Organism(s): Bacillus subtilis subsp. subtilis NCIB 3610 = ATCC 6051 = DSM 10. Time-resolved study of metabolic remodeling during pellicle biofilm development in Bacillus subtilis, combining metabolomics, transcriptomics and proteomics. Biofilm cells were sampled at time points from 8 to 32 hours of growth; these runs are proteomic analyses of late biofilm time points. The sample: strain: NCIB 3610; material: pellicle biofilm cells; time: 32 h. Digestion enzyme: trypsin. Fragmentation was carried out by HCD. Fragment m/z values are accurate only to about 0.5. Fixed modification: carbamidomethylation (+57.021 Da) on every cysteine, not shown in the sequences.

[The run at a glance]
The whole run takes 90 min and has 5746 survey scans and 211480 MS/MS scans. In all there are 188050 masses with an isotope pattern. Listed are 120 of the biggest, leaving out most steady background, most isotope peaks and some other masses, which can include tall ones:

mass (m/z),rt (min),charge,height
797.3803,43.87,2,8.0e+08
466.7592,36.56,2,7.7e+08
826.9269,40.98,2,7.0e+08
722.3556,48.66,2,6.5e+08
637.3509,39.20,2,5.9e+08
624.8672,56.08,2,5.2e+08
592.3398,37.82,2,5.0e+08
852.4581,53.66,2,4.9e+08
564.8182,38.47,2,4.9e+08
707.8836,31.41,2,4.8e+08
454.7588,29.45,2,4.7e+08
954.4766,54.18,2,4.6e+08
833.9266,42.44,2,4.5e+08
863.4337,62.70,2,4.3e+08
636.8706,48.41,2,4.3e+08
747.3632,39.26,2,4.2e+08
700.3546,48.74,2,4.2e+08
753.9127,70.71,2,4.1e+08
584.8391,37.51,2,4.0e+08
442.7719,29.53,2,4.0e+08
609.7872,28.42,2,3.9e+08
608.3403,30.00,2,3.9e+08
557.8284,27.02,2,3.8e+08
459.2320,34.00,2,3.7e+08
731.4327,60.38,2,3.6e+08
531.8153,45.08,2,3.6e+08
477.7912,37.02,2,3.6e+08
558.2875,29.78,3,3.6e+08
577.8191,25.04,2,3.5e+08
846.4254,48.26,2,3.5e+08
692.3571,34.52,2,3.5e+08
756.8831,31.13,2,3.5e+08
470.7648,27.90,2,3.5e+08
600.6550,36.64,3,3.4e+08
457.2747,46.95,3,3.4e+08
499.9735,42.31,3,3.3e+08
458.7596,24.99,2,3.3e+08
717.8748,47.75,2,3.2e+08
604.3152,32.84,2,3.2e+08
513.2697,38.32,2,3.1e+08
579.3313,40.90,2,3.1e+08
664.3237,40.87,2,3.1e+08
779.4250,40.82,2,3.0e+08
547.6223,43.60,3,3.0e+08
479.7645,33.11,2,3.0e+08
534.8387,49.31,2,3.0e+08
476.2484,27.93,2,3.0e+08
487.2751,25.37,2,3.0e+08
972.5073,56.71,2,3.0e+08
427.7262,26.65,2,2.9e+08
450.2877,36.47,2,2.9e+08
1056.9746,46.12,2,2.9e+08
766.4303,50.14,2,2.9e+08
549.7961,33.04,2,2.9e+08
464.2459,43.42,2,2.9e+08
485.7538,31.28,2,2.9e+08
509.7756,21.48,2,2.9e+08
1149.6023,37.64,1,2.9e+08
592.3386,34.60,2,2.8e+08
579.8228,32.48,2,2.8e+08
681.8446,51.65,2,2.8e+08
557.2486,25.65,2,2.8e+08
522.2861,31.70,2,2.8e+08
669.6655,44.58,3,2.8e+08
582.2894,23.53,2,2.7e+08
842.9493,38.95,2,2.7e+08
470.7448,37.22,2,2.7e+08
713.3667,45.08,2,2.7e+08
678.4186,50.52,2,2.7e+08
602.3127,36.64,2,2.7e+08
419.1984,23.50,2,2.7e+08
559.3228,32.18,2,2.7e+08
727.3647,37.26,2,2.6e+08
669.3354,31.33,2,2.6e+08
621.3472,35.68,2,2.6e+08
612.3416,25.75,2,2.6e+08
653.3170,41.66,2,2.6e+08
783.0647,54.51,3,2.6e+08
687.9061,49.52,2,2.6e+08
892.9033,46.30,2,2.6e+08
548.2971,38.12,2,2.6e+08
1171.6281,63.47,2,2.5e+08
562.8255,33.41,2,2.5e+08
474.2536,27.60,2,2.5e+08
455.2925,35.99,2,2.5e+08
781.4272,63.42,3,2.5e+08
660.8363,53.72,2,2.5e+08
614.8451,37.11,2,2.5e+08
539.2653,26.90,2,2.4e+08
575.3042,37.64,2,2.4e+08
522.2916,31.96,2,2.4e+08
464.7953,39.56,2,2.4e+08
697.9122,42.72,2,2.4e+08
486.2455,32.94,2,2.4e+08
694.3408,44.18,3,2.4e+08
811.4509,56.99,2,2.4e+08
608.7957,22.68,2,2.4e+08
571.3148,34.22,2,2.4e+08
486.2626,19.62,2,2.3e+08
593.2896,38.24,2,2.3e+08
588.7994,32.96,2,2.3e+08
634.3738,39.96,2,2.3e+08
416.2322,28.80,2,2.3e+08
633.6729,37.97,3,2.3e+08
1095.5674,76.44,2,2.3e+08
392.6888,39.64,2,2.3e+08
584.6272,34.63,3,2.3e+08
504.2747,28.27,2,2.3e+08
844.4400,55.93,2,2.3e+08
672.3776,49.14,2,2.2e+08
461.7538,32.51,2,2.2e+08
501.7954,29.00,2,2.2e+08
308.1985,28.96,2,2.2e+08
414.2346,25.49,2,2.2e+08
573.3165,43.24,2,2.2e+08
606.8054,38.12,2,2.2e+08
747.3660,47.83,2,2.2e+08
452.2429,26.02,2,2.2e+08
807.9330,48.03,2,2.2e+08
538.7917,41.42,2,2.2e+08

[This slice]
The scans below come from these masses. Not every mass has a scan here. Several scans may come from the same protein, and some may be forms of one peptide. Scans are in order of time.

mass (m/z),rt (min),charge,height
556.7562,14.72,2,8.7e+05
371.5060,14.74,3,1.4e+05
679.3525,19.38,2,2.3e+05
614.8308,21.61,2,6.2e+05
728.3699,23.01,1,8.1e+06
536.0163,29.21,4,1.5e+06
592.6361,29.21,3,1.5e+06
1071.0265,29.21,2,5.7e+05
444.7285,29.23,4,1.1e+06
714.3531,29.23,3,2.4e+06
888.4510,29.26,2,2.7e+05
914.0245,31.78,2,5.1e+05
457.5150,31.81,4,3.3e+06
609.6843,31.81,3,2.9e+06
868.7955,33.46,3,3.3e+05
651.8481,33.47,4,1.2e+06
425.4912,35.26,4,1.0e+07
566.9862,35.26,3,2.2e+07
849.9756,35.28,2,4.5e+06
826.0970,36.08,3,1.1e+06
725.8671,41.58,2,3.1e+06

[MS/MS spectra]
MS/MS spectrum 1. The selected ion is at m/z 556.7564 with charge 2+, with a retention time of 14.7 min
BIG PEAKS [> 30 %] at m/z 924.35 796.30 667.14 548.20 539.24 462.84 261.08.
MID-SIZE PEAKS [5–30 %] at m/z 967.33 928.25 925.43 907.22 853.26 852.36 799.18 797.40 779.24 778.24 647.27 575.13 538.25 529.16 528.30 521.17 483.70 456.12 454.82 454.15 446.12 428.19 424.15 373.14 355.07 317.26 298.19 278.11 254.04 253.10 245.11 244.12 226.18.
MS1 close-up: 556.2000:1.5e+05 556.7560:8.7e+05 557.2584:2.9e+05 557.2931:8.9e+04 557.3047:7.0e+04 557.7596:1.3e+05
Proposed sequence: GMKEENYNK
Confidence: very strong, 99%
Also possible: none
From: Dipeptide-binding protein DppE (dppE, P26906)
Annotated peaks:
| m/z | ion |
|---|---|
| 462.84 | y7^2+ |
| 796.30 | y6 |
| 924.35 | y7 |
| 261.08 | y2 |
| 667.14 | y5 |
| 538.25 | y4 |
| 446.12 | b4 |
| 528.30 | y8^2+ |
| 925.43 | y7 M+1 |
| 797.40 | y6 M+1 |
| 428.19 | b4-H2O |
| 778.24 | y6-H2O |
| 424.15 | y3 |
| 521.17 | y4-NH3 |
| 852.36 | b7 |
| 575.13 | b5 |

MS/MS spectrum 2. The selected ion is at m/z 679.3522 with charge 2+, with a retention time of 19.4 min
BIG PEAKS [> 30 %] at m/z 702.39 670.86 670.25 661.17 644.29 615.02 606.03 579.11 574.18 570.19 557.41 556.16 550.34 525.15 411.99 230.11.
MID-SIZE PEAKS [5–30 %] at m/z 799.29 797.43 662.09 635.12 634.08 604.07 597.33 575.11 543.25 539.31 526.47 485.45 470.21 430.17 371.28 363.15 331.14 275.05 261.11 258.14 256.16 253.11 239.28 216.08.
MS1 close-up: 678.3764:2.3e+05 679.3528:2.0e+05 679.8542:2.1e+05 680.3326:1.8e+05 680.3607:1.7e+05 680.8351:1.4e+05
Proposed sequence: EAGGDLIKPNESK
Confidence: very strong, 99%
Also possible: none
From: Dipeptide-binding protein DppE (dppE, P26906)
Annotated peaks:
| m/z | ion |
|---|---|
| 670.25 | p-H2O^2+ |
| 574.18 | y5 |
| 702.39 | y6 |
| 615.02 | y12^2+ |
| 230.11 | a3 |
| 216.08 | y2-H2O |
| 258.14 | b3 |
| 363.15 | y3 |
| 430.17 | b5 |
| 797.43 | y7-H2O |
| 575.11 | y5 M+1 |
| 543.25 | b6 |

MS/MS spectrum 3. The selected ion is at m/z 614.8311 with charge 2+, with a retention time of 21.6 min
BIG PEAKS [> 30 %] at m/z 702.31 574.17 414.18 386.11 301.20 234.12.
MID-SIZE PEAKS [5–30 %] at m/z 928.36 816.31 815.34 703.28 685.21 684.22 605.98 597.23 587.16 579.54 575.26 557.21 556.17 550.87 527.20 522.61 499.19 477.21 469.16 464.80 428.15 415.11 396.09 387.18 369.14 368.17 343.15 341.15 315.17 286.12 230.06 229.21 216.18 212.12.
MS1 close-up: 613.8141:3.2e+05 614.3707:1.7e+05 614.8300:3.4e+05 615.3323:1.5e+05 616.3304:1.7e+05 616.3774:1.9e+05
Relative to scan 2, this peptide measures about 129.04 Da lighter. Shared peaks include scan 2's y5 and y6. Moved by the same mass, divided by the ion's charge: scan 2's b5 to 301.20 (b4 here), b6 to 414.18 (b5 here), y3 to 234.12 (y2 here), y12^2+ to 550.87 (y10^2+ here).
Proposed sequence: AGGDLIKPNESK
Confidence: very strong, 99%
Also possible: none
From: Dipeptide-binding protein DppE (dppE, P26906)
Annotated peaks:
| m/z | ion |
|---|---|
| 574.17 | y5 |
| 702.31 | y6 |
| 301.20 | b4 |
| 414.18 | b5 |
| 234.12 | y2 |
| 386.11 | a5 |
| 815.34 | y7 |
| 579.54 | y11^2+ |
| 527.20 | b6 |
| 556.17 | y5-H2O |
| 575.26 | y5 M+1 |
| 605.98 | p-H2O^2+ |
| 499.19 | a6 |
| 703.28 | y6 M+1 |
| 550.87 | y10^2+ |
| 396.09 | b5-H2O |
| 816.31 | y7 M+1 |
| 415.11 | b5 M+1 |
| 928.36 | y8 |
| 477.21 | y4 |
| 464.80 | y8^2+ |

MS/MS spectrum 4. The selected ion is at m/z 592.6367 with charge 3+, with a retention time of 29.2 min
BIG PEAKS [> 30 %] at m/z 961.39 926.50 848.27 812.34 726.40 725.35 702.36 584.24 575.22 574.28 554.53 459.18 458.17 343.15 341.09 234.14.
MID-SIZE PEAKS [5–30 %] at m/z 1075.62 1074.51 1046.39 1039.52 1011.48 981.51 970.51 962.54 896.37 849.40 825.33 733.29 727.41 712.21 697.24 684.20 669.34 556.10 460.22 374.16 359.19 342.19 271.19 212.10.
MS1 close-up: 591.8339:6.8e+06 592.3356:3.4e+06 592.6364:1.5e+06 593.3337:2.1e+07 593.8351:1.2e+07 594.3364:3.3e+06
Relative to scan 2, the neutral mass is about 418.20 Da heavier. Recurring here: scan 2's y5 and y6. Shifted by that mass: scan 2's b5 to 848.27 (b8 here), b6 to 961.39 (b9 here).
Proposed sequence: DFREAGGDLIKPNESK
Confidence: strong, 90%
Also possible: none
From: Dipeptide-binding protein DppE (dppE, P26906)
Annotated peaks:
| m/z | ion |
|---|---|
| 848.27 | b8 |
| 574.28 | y5 |
| 961.39 | b9 |
| 575.22 | y5 M+1 |
| 234.14 | y2 |
| 702.36 | y6 |
| 554.53 | y15^3+ |
| 849.40 | b8 M+1 |
| 1074.51 | b10 |
| 733.29 | b7 |
| 1075.62 | b10 M+1 |
| 962.54 | b9 M+1 |

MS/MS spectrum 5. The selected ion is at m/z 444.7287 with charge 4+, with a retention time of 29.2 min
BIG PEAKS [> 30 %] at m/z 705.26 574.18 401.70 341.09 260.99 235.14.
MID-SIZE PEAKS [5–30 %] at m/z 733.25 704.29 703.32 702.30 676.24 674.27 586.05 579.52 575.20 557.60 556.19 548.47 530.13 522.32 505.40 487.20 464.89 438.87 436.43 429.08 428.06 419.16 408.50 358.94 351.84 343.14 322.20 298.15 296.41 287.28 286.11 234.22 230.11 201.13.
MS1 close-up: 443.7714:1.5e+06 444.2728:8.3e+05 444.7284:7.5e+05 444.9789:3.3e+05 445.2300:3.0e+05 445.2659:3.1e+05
Same neutral mass as scan 4, in a different charge state and at about the same time. Recurring here: scan 4's b7, y2, y5 and y6.
Proposed sequence: DFREAGGDLIKPNESK
Confidence: very strong, 99%
Also possible: none
From: Dipeptide-binding protein DppE (dppE, P26906)
Annotated peaks:
| m/z | ion |
|---|---|
| 574.18 | y5 |
| 235.14 | a2 |
| 401.70 | b11^3+ |
| 702.30 | y6 |
| 579.52 | y11^2+ |
| 464.89 | y8^2+ |
| 234.22 | y2 |
| 575.20 | y5 M+1 |
| 351.84 | y6^2+ |
| 676.24 | b6 |
| 733.25 | b7 |
| 419.16 | b3 |
| 522.32 | y9^2+ |
| 703.32 | y6 M+1 |

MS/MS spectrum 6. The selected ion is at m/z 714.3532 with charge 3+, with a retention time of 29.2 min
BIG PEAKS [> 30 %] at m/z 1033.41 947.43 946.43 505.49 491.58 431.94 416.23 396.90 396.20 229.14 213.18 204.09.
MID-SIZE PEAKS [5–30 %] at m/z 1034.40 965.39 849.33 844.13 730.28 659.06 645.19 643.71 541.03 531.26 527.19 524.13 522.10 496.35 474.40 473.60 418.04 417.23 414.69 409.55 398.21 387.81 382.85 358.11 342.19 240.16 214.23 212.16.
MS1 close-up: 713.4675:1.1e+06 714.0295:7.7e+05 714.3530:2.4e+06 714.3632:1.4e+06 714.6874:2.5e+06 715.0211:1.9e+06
Proposed sequence: NNEKPAHAFVSPGFTQPDGK
Confidence: very strong, 99%
Also possible: none
From: Dipeptide-binding protein DppE (dppE, P26906)
Annotated peaks:
| m/z | ion |
|---|---|
| 416.23 | y4 |
| 431.94 | b8^2+ or b12^3+ |
| 946.43 | y9 |
| 505.49 | b9^2+ |
| 229.14 | b2 |
| 204.09 | y2 |
| 396.20 | b7^2+ |
| 947.43 | y9 M+1 |
| 1033.41 | y10 |
| 396.90 | y7^2+ |
| 358.11 | b3 |
| 1034.40 | y10 M+1 |
| 527.19 | y5-NH3 |
| 417.23 | y4 M+1 |
| 398.21 | y4-H2O |
| 849.33 | y8 |
| 645.19 | y6 |

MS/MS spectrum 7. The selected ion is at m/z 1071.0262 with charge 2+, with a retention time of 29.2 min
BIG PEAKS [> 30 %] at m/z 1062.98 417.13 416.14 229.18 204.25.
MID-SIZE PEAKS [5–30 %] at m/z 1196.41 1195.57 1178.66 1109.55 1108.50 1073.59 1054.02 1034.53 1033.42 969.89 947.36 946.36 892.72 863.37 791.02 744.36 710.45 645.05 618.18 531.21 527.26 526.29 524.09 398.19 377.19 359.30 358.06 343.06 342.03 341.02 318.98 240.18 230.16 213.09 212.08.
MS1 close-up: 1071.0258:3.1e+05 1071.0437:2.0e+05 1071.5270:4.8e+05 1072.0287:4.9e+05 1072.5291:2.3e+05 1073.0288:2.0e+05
Same neutral mass as scan 6, in a different charge state and at about the same time. Shared peaks include that scan's b2, b3, y2, y4, y9 and y10.
Proposed sequence: NNEKPAHAFVSPGFTQPDGK
Confidence: very strong, 99%
Also possible: none
From: Dipeptide-binding protein DppE (dppE, P26906)
Annotated peaks:
| m/z | ion |
|---|---|
| 416.14 | y4 |
| 417.13 | y4 M+1 |
| 1062.98 | p-NH3^2+ |
| 229.18 | b2 |
| 204.25 | y2 |
| 946.36 | y9 |
| 358.06 | b3 |
| 398.19 | y4-H2O |
| 1033.42 | y10 |
| 527.26 | y5-NH3 |
| 892.72 | y17^2+ |
| 1108.50 | b10 |
| 341.02 | b3-NH3 |
| 526.29 | y5-H2O |
| 863.37 | b16^2+ |
| 318.98 | y3 |
| 744.36 | y14^2+ |
| 1195.57 | b11 |
| 212.08 | b2-NH3 |

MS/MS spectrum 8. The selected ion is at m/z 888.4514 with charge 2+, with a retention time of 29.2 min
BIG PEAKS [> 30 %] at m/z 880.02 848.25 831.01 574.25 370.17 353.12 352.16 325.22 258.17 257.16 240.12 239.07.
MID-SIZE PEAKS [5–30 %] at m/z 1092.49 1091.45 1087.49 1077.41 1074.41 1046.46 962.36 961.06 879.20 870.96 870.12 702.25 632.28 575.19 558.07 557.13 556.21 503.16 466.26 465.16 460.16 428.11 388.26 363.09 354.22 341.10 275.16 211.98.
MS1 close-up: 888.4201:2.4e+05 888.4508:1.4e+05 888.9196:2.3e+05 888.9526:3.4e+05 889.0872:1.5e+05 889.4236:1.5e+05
The same neutral mass as scan 4, at another charge and at about the same time. Shared peaks include scan 4's b8, b10, y5 and y6.
Proposed sequence: DFREAGGDLIKPNESK
Confidence: strong, 90%
Also possible: none
From: Dipeptide-binding protein DppE (dppE, P26906)
Annotated peaks:
| m/z | ion |
|---|---|
| 574.25 | y5 |
| 831.01 | y15^2+ |
| 848.25 | b8 |
| 465.16 | y8^2+ |
| 575.19 | y5 M+1 |
| 460.16 | y4-NH3 |
| 556.21 | y5-H2O |
| 1074.41 | b10 |
| 363.09 | y3 |
| 702.25 | y6 |

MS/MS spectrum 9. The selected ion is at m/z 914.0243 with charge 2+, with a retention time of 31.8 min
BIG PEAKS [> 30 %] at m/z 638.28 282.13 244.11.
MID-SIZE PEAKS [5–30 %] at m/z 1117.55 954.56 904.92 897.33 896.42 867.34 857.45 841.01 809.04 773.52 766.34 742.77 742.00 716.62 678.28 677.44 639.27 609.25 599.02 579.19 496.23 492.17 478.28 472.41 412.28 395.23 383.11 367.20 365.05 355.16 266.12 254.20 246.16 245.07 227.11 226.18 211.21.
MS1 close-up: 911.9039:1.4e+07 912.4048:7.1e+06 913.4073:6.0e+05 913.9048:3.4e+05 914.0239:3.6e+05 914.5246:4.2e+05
Proposed sequence: LPAITLTYSTKPEHKK
Confidence: very strong, 99%
Also possible: none
From: Dipeptide-binding protein DppE (dppE, P26906)
Annotated peaks:
| m/z | ion |
|---|---|
| 282.13 | b3 |
| 638.28 | y5 |
| 954.56 | y8 |
| 211.21 | b2 |
| 367.20 | a4 |
| 857.45 | y15^2+ |
| 412.28 | y3 |
| 478.28 | b5-H2O |
| 395.23 | b4 |
| 1117.55 | y9 |
| 496.23 | b5 |
| 639.27 | y5 M+1 |
| 766.34 | y6 |
| 867.34 | y7 |
| 841.01 | b15^2+ |
| 254.20 | a3 |
| 773.52 | y13^2+ |
| 904.92 | p-H2O^2+ |
| 609.25 | b6 |
| 809.04 | y14^2+ |

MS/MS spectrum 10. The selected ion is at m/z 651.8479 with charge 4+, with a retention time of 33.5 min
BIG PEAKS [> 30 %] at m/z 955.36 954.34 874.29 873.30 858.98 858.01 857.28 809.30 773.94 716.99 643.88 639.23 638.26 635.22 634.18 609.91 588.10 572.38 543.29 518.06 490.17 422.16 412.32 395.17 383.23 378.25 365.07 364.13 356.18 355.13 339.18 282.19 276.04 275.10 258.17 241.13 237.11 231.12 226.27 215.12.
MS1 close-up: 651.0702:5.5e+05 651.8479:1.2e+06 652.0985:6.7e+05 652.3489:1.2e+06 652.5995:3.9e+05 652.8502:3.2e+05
Against scan 9, this peptide measures about 777.33 Da heavier. Recurring here: scan 9's y3, y5, y8, y14^2+ and y15^2+.
Proposed sequence: EENYNKLPAITLTYSTKPEHKK
Confidence: strong, 90%
Also possible: none
From: Dipeptide-binding protein DppE (dppE, P26906)
Annotated peaks:
| m/z | ion |
|---|---|
| 275.10 | y2 |
| 716.99 | y12^2+ |
| 609.91 | y16^3+ or y10^2+ |
| 638.26 | y5 |
| 231.12 | a2 |
| 809.30 | y14^2+ |
| 412.32 | y3 |
| 954.34 | y8 |
| 857.28 | y15^2+ |

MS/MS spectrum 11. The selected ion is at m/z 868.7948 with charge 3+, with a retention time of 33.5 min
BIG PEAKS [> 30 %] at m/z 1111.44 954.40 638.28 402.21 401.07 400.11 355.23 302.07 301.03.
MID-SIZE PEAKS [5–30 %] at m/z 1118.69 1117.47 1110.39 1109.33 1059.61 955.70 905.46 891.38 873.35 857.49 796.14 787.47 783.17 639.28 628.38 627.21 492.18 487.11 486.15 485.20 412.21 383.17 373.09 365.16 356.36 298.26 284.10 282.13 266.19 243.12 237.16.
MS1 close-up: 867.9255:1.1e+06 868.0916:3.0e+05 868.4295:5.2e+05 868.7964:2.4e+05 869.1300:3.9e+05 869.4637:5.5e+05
Same neutral mass as scan 10, in a different charge state and at about the same time. The peaks in common include that scan's y3, y5, y8 and y15^2+.
Proposed sequence: EENYNKLPAITLTYSTKPEHKK
Confidence: strong, 90%
Also possible: none
From: Dipeptide-binding protein DppE (dppE, P26906)
Annotated peaks:
| m/z | ion |
|---|---|
| 638.28 | y5 |
| 954.40 | y8 |
| 891.38 | b7 |
| 1117.47 | y9 |
| 639.28 | y5 M+1 |
| 857.49 | y15^2+ |
| 412.21 | y3 |
| 373.09 | b3 |
| 873.35 | b7-H2O |

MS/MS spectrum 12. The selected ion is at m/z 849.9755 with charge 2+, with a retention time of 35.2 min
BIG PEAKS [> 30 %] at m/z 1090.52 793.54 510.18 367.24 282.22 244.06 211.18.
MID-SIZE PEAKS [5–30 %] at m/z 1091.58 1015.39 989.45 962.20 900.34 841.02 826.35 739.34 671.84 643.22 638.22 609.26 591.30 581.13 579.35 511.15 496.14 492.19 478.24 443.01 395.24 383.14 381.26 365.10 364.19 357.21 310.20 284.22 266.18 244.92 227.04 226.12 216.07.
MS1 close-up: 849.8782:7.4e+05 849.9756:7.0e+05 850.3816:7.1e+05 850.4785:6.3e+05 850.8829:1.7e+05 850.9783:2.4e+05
Compared with scan 9, this peptide measures about 128.10 Da lighter. Shared peaks include that scan's b2, b3, b4, b5 and b6. Moved by the same mass: scan 9's y3 to 284.22 (y2 here), y5 to 510.18 (y4 here), y6 to 638.22 (y5 here), y7 to 739.34 (y6 here), y8 to 826.35 (y7 here).
Proposed sequence: LPAITLTYSTKPEHK
Confidence: very strong, 99%
Also possible: none
From: Dipeptide-binding protein DppE (dppE, P26906)
Annotated peaks:
| m/z | ion |
|---|---|
| 282.22 | b3 |
| 510.18 | y4 |
| 1090.52 | y9 |
| 793.54 | y14^2+ |
| 367.24 | a4 |
| 211.18 | b2 |
| 496.14 | b5 |
| 284.22 | y2 |
| 989.45 | y8 |
| 395.24 | b4 |
| 826.35 | y7 |
| 478.24 | b5-H2O |
| 1091.58 | y9 M+1 |
| 511.15 | y4 M+1 |
| 492.19 | y4-H2O |
| 266.18 | y2-H2O |
| 841.02 | p-H2O^2+ |
| 739.34 | y6 |
| 591.30 | b6-H2O |
| 638.22 | y5 |
| 609.26 | b6 |
| 581.13 | a6 |

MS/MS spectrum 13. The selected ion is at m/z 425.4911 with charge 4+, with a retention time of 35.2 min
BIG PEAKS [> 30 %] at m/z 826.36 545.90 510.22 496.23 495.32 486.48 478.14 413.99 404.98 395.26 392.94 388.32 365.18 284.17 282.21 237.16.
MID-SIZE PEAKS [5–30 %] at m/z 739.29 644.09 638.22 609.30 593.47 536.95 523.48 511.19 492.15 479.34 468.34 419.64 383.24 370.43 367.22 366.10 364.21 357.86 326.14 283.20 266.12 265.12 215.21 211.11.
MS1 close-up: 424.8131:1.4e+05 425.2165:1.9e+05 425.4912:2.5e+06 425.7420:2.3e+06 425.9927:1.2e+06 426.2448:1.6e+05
Same neutral mass as scan 12, at another charge and at about the same time. The peaks in common include that scan's b3, b4, b6, y2, y4, y5, y6 and y7.
Proposed sequence: LPAITLTYSTKPEHK
Confidence: very strong, 99%
Also possible: none
From: Dipeptide-binding protein DppE (dppE, P26906)
Annotated peaks:
| m/z | ion |
|---|---|
| 413.99 | y7^2+ |
| 495.32 | y8^2+ |
| 510.22 | y4 |
| 545.90 | y9^2+ |
| 282.21 | b3 |
| 826.36 | y7 |
| 284.17 | y2 |
| 395.26 | b4 |
| 644.09 | b12^2+ or y11-H2O^2+ |
| 492.15 | y4-H2O |
| 367.22 | a4 |
| 739.29 | y6 |
| 511.19 | y4 M+1 |
| 364.21 | y9^3+ |
| 638.22 | y5 |
| 266.12 | y2-H2O |
| 609.30 | b6 |
| 370.43 | y6^2+ |
| 593.47 | y10-H2O^2+ |
| 211.11 | b2 |

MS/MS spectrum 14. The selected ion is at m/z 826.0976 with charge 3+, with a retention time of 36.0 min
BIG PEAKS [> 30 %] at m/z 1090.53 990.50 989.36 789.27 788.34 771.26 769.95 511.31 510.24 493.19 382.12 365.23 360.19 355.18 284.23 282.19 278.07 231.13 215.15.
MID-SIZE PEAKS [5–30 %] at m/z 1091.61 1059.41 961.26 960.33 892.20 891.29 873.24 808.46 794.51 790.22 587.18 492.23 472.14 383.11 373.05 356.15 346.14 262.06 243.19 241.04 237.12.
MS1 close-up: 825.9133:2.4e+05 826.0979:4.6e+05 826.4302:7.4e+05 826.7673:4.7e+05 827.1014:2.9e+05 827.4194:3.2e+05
Compared with scan 11, the neutral mass is about 128.09 Da lighter. The peaks in common include scan 11's b3 and b7. Moved by the same mass: that scan's y3 to 284.23 (y2 here), y5 to 510.24 (y4 here), y9 to 989.36 (y8 here).
Proposed sequence: EENYNKLPAITLTYSTKPEHK
Confidence: strong, 90%
Also possible: none
From: Dipeptide-binding protein DppE (dppE, P26906)
Annotated peaks:
| m/z | ion |
|---|---|
| 510.24 | y4 |
| 1090.53 | y9 |
| 284.23 | y2 |
| 355.18 | b3-H2O |
| 989.36 | y8 |
| 231.13 | a2 |
| 511.31 | y4 M+1 |
| 587.18 | b10^2+ |
| 373.05 | b3 |
| 808.46 | y7-H2O |
| 891.29 | b7 |
| 1091.61 | y9 M+1 |
| 1059.41 | b9 |
| 492.23 | y4-H2O |
| 241.04 | b2-H2O |

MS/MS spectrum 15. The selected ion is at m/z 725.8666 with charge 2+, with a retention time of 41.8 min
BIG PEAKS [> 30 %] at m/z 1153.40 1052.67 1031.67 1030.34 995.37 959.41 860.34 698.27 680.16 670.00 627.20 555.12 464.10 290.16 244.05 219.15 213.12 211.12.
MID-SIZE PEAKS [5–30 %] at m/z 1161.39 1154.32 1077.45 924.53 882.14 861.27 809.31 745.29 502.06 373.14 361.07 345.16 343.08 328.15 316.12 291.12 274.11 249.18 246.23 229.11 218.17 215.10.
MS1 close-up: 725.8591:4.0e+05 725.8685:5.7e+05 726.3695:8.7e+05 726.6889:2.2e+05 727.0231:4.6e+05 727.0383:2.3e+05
Proposed sequence: AFAMAVDQEEIVK
Confidence: very strong, 99%
Also possible: none
From: Dipeptide-binding protein DppE (dppE, P26906)
Annotated peaks:
| m/z | ion |
|---|---|
| 219.15 | b2 |
| 290.16 | b3 |
| 1030.34 | y9 |
| 860.34 | y7 |
| 959.41 | y8 |
| 464.10 | a5 |
| 745.29 | y6 |
| 373.14 | y6^2+ |
| 246.23 | y2 |
| 1161.39 | y10 |
| 229.11 | y2-NH3 |
| 861.27 | y7 M+1 |

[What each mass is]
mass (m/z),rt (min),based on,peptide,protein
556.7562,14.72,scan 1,GMKEENYNK,dppE
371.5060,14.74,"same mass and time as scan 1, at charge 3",GMKEENYNK,dppE
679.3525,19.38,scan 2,EAGGDLIKPNESK,dppE
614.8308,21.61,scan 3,AGGDLIKPNESK,dppE
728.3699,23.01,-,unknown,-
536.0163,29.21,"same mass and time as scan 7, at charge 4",NNEKPAHAFVSPGFTQPDGK,dppE
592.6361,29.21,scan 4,DFREAGGDLIKPNESK,dppE
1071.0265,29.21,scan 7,NNEKPAHAFVSPGFTQPDGK,dppE
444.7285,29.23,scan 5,DFREAGGDLIKPNESK,dppE
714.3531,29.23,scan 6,NNEKPAHAFVSPGFTQPDGK,dppE
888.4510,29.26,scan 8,DFREAGGDLIKPNESK,dppE
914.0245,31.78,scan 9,LPAITLTYSTKPEHKK,dppE
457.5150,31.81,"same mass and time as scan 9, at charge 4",LPAITLTYSTKPEHKK,dppE
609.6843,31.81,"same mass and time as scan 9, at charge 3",LPAITLTYSTKPEHKK,dppE
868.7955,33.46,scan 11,EENYNKLPAITLTYSTKPEHKK,dppE
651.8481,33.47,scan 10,EENYNKLPAITLTYSTKPEHKK,dppE
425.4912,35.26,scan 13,LPAITLTYSTKPEHK,dppE
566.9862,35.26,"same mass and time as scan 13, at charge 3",LPAITLTYSTKPEHK,dppE
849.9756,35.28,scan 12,LPAITLTYSTKPEHK,dppE
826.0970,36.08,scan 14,EENYNKLPAITLTYSTKPEHK,dppE
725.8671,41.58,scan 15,AFAMAVDQEEIVK,dppE

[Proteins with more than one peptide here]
- Scans 1, 2, 3, 4, 5, 6, 7, 8, 9, 10, 11, 12, 13, 14 and 15: 10 peptides of Dipeptide-binding protein DppE (dppE, P26906). These scans cover residues 318-330, 335-370 and 378-402 of its 543 residues.